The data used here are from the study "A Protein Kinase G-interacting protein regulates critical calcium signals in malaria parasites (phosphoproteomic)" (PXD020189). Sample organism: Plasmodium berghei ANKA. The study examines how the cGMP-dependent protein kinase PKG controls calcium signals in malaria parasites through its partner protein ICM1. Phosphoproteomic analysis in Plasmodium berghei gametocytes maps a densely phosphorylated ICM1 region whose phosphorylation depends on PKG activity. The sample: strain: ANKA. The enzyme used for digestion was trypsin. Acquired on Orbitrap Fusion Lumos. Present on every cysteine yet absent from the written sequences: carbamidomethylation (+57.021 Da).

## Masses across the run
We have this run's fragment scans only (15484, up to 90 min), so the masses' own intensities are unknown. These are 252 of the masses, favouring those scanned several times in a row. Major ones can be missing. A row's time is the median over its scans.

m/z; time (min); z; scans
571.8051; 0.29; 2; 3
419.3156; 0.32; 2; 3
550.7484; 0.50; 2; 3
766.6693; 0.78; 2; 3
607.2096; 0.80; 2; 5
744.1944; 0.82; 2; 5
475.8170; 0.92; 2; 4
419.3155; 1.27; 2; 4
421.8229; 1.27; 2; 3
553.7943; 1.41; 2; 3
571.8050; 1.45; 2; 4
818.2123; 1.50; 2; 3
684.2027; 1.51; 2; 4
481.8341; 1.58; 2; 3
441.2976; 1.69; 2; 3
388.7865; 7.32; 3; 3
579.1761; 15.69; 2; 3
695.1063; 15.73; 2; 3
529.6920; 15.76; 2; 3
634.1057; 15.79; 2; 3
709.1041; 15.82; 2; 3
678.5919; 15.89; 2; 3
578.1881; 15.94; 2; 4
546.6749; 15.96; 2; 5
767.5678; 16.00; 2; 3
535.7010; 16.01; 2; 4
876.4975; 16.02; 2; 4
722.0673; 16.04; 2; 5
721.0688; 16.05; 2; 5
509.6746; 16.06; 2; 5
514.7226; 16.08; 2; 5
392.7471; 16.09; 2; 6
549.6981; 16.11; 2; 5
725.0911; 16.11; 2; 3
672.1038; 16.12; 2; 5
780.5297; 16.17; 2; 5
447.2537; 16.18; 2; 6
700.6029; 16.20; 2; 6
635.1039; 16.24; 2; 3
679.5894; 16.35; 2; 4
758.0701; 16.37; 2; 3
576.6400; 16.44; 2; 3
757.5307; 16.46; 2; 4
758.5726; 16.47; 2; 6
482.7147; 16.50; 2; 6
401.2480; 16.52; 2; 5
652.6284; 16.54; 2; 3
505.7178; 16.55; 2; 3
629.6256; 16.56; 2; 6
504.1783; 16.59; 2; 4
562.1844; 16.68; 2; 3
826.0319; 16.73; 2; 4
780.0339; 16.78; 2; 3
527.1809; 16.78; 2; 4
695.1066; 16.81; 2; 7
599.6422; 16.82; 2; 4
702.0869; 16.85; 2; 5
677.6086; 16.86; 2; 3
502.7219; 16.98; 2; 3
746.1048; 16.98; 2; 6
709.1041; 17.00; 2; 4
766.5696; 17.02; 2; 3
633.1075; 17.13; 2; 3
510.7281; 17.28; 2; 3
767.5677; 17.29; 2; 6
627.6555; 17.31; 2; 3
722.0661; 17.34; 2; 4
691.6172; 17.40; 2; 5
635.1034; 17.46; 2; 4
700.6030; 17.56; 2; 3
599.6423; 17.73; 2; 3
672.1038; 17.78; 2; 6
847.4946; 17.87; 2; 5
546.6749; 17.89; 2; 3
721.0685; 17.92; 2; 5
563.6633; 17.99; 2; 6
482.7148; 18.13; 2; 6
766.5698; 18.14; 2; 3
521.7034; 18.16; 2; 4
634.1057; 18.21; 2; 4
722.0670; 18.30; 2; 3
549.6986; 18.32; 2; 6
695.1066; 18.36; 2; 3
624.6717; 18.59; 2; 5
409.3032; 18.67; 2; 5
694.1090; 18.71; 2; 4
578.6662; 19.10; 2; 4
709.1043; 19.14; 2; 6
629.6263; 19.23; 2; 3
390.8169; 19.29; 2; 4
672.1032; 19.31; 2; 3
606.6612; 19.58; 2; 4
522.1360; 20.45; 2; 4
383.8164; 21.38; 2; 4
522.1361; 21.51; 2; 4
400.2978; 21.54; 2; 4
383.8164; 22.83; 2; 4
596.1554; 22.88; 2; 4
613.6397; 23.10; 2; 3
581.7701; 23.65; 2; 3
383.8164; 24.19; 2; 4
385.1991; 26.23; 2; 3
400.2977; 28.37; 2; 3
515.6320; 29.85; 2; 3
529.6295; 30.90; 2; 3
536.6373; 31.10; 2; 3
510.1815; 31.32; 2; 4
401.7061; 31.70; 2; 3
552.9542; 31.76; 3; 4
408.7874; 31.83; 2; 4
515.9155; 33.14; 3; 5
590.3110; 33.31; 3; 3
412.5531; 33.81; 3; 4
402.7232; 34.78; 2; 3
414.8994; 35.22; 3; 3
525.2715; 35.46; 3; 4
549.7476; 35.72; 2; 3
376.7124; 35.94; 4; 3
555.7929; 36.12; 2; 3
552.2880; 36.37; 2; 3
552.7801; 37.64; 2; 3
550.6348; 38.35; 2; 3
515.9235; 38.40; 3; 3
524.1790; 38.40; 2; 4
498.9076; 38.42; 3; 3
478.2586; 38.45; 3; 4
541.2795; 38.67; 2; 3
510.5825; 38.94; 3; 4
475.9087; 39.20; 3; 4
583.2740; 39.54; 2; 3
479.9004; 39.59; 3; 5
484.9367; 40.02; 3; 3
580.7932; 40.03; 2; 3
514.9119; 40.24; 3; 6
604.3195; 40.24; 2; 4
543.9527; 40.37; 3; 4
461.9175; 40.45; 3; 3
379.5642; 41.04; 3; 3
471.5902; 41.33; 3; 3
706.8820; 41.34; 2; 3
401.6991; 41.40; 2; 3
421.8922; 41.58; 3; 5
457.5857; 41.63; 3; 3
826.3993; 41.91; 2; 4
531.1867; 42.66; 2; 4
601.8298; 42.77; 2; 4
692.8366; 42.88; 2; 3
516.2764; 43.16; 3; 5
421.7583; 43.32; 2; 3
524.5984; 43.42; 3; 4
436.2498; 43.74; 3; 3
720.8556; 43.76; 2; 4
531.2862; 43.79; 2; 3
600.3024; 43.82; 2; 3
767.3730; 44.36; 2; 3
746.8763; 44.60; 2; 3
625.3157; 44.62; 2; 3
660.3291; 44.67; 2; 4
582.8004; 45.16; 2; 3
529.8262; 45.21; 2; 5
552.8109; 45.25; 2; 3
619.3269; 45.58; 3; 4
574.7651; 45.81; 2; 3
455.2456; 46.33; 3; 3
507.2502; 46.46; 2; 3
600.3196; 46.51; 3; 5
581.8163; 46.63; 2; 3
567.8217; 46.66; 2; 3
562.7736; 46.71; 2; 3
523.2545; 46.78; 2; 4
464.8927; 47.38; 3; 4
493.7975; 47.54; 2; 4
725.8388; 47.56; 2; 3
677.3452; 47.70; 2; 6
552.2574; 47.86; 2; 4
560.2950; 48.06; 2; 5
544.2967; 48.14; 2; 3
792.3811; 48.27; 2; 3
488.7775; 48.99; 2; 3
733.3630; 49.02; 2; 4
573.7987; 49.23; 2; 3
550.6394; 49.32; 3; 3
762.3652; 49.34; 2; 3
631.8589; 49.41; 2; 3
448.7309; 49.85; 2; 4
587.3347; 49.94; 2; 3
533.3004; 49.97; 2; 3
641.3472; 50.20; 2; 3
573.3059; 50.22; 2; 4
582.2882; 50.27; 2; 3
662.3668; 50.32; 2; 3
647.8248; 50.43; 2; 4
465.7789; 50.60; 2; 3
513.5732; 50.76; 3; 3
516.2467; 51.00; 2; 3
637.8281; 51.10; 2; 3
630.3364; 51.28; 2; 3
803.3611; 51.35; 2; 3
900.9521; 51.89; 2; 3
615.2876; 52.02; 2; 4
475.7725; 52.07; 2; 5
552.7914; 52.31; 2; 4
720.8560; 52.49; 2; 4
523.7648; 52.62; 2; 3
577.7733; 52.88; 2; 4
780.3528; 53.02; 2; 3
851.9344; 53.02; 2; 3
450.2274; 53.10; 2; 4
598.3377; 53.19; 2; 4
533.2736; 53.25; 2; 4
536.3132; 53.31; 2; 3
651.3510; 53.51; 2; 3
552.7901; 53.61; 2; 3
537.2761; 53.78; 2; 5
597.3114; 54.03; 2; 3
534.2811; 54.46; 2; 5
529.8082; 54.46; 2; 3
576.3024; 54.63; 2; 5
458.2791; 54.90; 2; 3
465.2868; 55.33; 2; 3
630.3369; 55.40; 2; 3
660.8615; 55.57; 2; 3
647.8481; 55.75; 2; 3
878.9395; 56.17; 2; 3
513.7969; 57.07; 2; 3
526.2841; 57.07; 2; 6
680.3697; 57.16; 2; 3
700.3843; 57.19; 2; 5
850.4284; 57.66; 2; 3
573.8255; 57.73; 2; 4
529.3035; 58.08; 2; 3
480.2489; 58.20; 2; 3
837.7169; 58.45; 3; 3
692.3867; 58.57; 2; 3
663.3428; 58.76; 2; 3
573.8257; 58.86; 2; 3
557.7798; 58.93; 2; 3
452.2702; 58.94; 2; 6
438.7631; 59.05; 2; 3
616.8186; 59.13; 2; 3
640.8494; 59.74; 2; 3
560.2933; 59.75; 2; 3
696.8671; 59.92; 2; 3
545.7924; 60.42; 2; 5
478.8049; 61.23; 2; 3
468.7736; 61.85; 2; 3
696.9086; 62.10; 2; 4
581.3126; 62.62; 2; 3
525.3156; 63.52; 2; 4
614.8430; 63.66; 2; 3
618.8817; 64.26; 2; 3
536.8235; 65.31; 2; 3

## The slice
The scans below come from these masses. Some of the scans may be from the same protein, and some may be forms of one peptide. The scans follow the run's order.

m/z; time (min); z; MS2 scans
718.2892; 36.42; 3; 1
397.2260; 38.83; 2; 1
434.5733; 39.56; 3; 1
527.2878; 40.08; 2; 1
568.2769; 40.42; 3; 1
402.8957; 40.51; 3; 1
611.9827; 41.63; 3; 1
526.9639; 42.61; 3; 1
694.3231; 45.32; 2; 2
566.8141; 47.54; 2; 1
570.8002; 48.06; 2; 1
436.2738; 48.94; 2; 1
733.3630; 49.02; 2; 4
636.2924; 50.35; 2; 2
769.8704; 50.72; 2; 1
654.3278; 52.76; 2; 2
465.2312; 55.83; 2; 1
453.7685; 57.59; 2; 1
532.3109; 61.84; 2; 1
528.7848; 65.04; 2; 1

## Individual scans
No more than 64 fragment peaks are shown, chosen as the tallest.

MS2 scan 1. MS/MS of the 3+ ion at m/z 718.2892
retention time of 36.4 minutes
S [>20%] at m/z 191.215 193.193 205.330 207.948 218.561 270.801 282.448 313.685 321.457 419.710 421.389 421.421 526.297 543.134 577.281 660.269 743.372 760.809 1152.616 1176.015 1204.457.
Ion assignments: none made
Potential peptides: no reliable match

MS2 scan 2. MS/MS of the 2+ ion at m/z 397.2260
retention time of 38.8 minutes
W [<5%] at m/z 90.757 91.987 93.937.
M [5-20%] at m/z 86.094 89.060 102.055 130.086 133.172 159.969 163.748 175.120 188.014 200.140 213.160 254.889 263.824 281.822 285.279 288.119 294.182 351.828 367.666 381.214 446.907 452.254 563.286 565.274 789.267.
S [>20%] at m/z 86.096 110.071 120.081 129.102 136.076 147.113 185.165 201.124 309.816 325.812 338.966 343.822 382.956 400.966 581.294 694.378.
Ion assignments: y1 +K (147.113); y2 +F (294.182); y3 +S (381.214); y4 +A (452.254); y5 +E (581.294); y6 +I (694.378); b2 +VI (213.160); y1-H2O (129.102); y1-NH3 (130.086); y5-H2O (563.286); a2 (185.165); EAS internal (288.119); imm(L/I) (86.096); imm(E) (102.055); imm(F) (120.081)
Potential peptides:
1. VIEASFK, 99%

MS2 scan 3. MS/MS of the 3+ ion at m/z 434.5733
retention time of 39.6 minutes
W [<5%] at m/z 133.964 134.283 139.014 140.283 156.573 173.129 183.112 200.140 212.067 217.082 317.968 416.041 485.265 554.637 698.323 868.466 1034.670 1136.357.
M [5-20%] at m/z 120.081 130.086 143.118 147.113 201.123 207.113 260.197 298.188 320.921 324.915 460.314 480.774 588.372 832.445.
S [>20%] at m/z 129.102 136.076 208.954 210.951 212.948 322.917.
Ion assignments: y1 +K (147.113); y2 +I (260.197); y4 +SL (460.314); y6 +GA (588.372); y8 +DE (832.445); y9++ +K (480.774); y1-H2O (129.102); y1-NH3 (130.086); b2-NH3 (212.067)
Potential peptides:
1. NNIKDEGASLIK, 99%

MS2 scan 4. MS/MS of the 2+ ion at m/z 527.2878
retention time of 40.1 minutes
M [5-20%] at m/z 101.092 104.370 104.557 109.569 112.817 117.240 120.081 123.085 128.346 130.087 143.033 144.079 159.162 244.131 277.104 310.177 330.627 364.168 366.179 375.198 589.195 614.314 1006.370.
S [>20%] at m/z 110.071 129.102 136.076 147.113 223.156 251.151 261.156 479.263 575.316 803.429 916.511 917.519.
Ion assignments: y1 +K (147.113); y2 +N (261.156); y3 +N (375.198); y5 +SL (575.316); y7 +DI (803.429); y8 +L (916.511); b2 +HL (251.151); b3 +D (366.179); b4 +I (479.263); y1-H2O (129.102); y1-NH3 (130.087); y2-NH3 (244.131); a2 (223.156); imm(H) (110.071); y8 isotope (917.519)
Potential peptides:
1. HLDISLNNK, 99%

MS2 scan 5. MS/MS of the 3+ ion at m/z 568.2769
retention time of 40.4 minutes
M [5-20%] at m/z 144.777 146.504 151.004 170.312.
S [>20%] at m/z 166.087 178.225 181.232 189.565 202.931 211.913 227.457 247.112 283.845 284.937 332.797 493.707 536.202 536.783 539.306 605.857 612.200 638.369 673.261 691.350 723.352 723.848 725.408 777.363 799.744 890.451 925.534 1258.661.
Ion assignments: y4 (539.306); y5 +V (638.369); y6 +S (725.408); y8 +SI (925.534); y13++ (723.352); y13-CH4SO++ (691.350); b7-H2O (673.261); y13++ isotope (723.848)
Potential peptides:
1. SGIGM(ox)DNSSISVHNIR, 90%

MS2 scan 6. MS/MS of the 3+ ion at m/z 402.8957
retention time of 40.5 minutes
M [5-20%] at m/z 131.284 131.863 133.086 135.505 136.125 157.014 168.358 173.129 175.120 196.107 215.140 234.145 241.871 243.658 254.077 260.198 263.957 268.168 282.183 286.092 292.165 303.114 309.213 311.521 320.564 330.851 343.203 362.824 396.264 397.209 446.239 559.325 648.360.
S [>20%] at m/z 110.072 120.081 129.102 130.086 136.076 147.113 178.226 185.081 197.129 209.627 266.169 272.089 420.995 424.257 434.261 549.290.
Ion assignments: y1 +K (147.113); y2 +L (260.198); y4 +SS (434.261); y5 +D (549.290); y6 +V (648.360); b2 +YK (292.165); b4 +GP (446.239); b5 +L (559.325); y1-H2O (129.102); y1-NH3 (130.086); GPL internal (268.168); KGPL internal (396.264); imm(Y) (136.076)
Potential peptides:
1. YKGPLVDSSLK, 99%

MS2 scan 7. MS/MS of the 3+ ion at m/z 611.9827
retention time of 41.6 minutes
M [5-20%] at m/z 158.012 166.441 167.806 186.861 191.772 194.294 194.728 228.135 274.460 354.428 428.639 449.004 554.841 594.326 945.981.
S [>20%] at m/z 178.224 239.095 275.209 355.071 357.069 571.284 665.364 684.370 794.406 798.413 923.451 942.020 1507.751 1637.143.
Ion assignments: y2 +KK (275.209); y5 +GFD (594.326); y6 +A (665.364); y7 +E (794.406); y8 +E (923.451); b5 (571.284); b6 +I (684.370); b7 +N (798.413)
Potential peptides:
1. KVNNDINLEEAGFDKK, 99%

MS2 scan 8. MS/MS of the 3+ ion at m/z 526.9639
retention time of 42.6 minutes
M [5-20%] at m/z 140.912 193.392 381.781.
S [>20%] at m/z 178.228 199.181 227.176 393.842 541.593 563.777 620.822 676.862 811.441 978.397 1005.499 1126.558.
Ion assignments: y10 (1126.558); y10++ (563.777); y12++ +LI (676.862); b2 +II (227.176); a2 (199.181)
Potential peptides:
1. IILISHCGRPDGLK, 50%

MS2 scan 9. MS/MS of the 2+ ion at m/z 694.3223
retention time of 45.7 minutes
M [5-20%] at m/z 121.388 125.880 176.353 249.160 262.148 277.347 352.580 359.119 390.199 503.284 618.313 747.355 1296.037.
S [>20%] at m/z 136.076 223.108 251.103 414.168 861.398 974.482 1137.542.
Ion assignments: y3 +NEK (390.199); y4 +I (503.284); y5 +D (618.313); y6 +E (747.355); y7 +N (861.398); y8 +L (974.482); y9 +Y (1137.542); b2 +SY (251.103); b3 +Y (414.168); a2 (223.108); NED internal (359.119); imm(Y) (136.076)
Potential peptides:
1. SYYLNEDINEK, 99%

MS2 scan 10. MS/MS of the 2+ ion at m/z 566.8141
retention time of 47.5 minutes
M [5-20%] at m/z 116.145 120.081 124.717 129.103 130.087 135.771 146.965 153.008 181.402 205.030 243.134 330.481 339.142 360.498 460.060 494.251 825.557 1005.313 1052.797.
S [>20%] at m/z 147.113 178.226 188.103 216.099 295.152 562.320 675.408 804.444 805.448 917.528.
Ion assignments: y1 +K (147.113); y5 (562.320); y6 +L (675.408); y7 +E (804.444); y8 +L (917.528); b2 +NT (216.099); y1-H2O (129.103); y1-NH3 (130.087); a2 (188.103); y7 isotope (805.448)
Potential peptides:
1. NTLELSTNIK, 99%

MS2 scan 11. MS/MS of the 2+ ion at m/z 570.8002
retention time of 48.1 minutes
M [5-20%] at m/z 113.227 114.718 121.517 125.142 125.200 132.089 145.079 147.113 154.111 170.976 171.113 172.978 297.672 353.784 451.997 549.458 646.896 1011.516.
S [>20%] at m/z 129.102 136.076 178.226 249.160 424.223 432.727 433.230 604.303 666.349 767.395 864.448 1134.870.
Ion assignments: y1 +K (147.113); y3 +YN (424.223); y5 +EL (666.349); y6 +T (767.395); y7 +P (864.448); y7++ (432.727); b5 (604.303); y1-H2O (129.102); a2 (249.160); imm(Y) (136.076)
Potential peptides:
1. YIPTELYNK, 99%

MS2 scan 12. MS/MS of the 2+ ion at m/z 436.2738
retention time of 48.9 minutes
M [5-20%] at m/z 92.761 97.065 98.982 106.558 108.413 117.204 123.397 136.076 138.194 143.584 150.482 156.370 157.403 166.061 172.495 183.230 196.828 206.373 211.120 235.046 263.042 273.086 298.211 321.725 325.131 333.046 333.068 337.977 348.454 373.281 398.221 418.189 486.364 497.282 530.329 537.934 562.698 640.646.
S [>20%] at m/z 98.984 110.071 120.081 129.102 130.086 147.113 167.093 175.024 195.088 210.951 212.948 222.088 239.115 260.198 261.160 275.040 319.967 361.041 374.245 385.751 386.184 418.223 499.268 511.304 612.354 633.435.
Ion assignments: y1 +K (147.113); y2 +I (260.198); y3 +L (373.281); y4 +L (486.364); y5 +F (633.435); y6++ +H (385.751); b2 +TH (239.115); b3 +F (386.184); b4 +L (499.268); b5 +L (612.354); y1-H2O (129.102); y1-NH3 (130.086); a2 (211.120); FL internal (261.160); FLL internal (374.245); HFL internal (398.221); HFLL internal (511.304); imm(H) (110.071); imm(F) (120.081)
Potential peptides:
1. THFLLIK, 99%

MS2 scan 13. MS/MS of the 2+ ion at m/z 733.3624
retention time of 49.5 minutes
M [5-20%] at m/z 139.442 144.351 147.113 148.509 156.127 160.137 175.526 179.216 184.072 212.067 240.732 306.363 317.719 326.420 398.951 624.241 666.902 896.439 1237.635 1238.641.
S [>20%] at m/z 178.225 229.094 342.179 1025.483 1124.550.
Ion assignments: y1 +K (147.113); y7 (896.439); y8 +E (1025.483); y9 +V (1124.550); y10 +I (1237.635); b2 +NN (229.094); b3 +I (342.179); b2-NH3 (212.067); y10 isotope (1238.641)
Potential peptides:
1. NNIVEEENTYLK, 90%

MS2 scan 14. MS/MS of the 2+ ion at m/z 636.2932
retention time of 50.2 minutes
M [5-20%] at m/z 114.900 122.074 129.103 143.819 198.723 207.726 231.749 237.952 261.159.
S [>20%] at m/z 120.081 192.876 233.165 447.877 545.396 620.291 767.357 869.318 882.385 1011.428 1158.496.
Ion assignments: y5 (620.291); y6 +F (767.357); y7 +D (882.385); y8 +E (1011.428); y9 +F (1158.496); b2 +IF (261.159); y1-H2O (129.103); a2 (233.165); imm(F) (120.081)
Potential peptides:
1. IFEDFTNEEK, 99%

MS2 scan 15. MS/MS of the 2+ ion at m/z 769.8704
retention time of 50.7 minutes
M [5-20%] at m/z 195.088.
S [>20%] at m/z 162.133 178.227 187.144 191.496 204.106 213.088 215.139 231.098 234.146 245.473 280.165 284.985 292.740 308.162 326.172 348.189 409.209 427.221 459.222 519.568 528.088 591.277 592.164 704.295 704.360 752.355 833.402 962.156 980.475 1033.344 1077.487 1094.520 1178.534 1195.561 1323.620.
Ion assignments: y2 +SK (234.146); y3 +N (348.189); y5 +NE (591.277); y6 +I (704.360); y7 +E (833.402); y8 +F (980.475); y9 +N (1094.520); y10 +T (1195.561); b2 +ET (231.098); y4-H2O (459.222); y9-NH3 (1077.487); y10-NH3 (1178.534); b2-H2O (213.088); b3-H2O (326.172); b4-H2O (427.221); TL-CO internal (187.144); TL internal (215.139)
Potential peptides:
1. ETLTNFEINENSK, 99%

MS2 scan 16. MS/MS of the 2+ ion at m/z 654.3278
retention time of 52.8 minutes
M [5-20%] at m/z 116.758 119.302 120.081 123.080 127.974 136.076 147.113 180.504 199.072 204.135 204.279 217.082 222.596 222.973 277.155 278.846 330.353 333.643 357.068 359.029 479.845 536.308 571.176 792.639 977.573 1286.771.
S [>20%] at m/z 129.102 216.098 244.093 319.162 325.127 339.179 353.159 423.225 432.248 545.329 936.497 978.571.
Ion assignments: y1 +K (147.113); y2 +G (204.135); y3 +D (319.162); y4 +I (432.248); y5 +L (545.329); y8 +DYI (936.497); b2 +NE (244.093); y1-H2O (129.102); a2 (216.098); imm(Y) (136.076)
Potential peptides:
1. NEQDYILIDGK, 99%

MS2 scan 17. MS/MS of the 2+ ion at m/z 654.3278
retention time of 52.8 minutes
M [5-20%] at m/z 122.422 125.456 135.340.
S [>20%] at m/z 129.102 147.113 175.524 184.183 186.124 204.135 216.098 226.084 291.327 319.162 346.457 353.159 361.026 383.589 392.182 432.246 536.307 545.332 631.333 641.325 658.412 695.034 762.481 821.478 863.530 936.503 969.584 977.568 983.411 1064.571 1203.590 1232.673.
The same precursor as scan 16 and at about the same time. The peaks in common include that scan's y1, y2, y3, y4, y5 and y8.
Ion assignments: y1 +K (147.113); y2 +G (204.135); y3 +D (319.162); y4 +I (432.246); y5 +L (545.332); y6 +I (658.412); y7 +Y (821.478); y8 +D (936.503); y9 +Q (1064.571); y1-H2O (129.102); y2-H2O (186.124); b2-H2O (226.084); a2 (216.098); DYI internal (392.182)
Potential peptides:
1. NEQDYILIDGK, 99%

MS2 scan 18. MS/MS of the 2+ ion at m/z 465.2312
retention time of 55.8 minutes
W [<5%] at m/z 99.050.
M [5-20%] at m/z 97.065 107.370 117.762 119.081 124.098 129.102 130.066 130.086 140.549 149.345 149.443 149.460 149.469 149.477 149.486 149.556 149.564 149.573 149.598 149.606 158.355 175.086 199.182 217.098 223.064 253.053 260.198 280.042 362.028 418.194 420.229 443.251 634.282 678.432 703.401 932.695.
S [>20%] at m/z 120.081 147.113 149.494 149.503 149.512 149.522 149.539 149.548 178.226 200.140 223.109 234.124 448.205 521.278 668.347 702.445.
Ion assignments: y1 +K (147.113); y2 +L (260.198); y3 +C (420.229); y4 +T (521.278); y5 +F (668.347); y1-H2O (129.102); y1-NH3 (130.086); a2 (234.124); imm(F) (120.081)
Potential peptides:
1. NFFTCLK, 90%

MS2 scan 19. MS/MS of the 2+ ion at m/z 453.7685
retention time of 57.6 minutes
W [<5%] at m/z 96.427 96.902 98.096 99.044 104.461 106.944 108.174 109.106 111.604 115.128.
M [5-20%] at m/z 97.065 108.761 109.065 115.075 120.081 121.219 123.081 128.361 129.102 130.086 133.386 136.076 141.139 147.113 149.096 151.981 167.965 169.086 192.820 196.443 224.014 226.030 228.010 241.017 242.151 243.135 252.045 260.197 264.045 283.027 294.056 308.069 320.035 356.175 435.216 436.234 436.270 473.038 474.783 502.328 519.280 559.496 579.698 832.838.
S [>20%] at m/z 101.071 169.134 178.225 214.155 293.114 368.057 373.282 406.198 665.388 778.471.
Ion assignments: none made
Potential peptides: no peptide assigned

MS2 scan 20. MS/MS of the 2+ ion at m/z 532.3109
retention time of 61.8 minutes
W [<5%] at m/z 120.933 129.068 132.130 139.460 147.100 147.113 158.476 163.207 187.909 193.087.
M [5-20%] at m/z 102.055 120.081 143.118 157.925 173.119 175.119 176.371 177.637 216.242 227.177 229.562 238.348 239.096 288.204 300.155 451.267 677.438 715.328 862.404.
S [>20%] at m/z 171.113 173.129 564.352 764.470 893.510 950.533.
Ion assignments: y1 +R (175.119); y2 +L (288.204); y3 +Y (451.267); y4 +L (564.352); y5 +L (677.438); y6 +S (764.470); y7 +E (893.510); y8 +G (950.533); b2 +IG (171.113); b3 +E (300.155); a2 (143.118); LL internal (227.177); imm(E) (102.055)
Potential peptides:
1. IGESLLYLR, 99%

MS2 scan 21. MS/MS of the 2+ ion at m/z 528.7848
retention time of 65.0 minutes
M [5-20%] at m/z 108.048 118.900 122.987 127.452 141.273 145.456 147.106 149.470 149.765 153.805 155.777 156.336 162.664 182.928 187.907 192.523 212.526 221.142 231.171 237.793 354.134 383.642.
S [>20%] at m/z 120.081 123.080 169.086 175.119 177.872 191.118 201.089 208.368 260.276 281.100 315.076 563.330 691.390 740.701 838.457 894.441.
Ion assignments: y1 +R (175.119); y4 +QFI (563.330); y5 +Q (691.390); y6 +F (838.457); a2 (191.118); imm(F) (120.081)
Potential peptides:
1. AFFQQFIR, 80%

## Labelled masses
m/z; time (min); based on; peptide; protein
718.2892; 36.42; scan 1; unassigned; -
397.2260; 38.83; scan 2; VIEASFK; Uncharacterized protein (A0A509AMD1)
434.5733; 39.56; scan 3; NNIKDEGASLIK; Uncharacterized protein (A0A509ACD5)
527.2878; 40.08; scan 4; HLDISLNNK; Uncharacterized protein (A0A509ACD5)
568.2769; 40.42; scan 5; SGIGM(ox)DNSSISVHNIR; Uncharacterized protein (A0A509ACD5)
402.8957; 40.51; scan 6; YKGPLVDSSLK; Uncharacterized protein (A0A509AMD1)
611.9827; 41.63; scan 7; KVNNDINLEEAGFDKK; Uncharacterized protein (A0A509AMD1)
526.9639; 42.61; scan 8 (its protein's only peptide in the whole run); IILISHCGRPDGLK (uncertain); Phosphoglycerate kinase (A0A509AIM6), if the peptide is right (rests on one peptide)
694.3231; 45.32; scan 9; SYYLNEDINEK; Uncharacterized protein (A0A509AMD1)
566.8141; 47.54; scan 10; NTLELSTNIK; Uncharacterized protein (A0A509AMD1)
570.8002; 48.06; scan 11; YIPTELYNK; Uncharacterized protein (A0A509ACD5)
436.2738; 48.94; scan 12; THFLLIK; Uncharacterized protein (A0A509AMD1)
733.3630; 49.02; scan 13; NNIVEEENTYLK; Uncharacterized protein (A0A509AMD1)
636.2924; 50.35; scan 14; IFEDFTNEEK; Uncharacterized protein (A0A509AMD1)
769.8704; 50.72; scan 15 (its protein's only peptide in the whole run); ETLTNFEINENSK; FPL domain-containing protein (A0A509AM47) (rests on one peptide)
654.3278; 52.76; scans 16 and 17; NEQDYILIDGK; Uncharacterized protein (A0A509AMD1)
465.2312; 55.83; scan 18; NFFTCLK; Uncharacterized protein (A0A509AMD1)
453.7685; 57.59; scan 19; unassigned; -
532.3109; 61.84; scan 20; IGESLLYLR; Uncharacterized protein (A0A509AMD1)
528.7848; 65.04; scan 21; AFFQQFIR (uncertain); Uncharacterized protein (A0A509ACD5), if the peptide is right

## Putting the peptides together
- Scans 2, 6, 7, 9, 10, 12, 13, 14, 16, 17, 18 and 20: 11 peptides of Uncharacterized protein (PBANKA_1134500, A0A509AMD1). These scans cover residues 81-96, 131-141, 214-220, 247-253, 271-279, 283-289, 299-309, 895-905, 1211-1220, 1255-1264 and 1405-1416 of its 1485 residues.
- Scans 3, 4, 5 and 11: 4 peptides of Uncharacterized protein (PBANKA_0205200, A0A509ACD5). These scans cover residues 24-32, 98-109, 1101-1116 and 1310-1318 of its 1884 residues. Scan 21 may belong here too.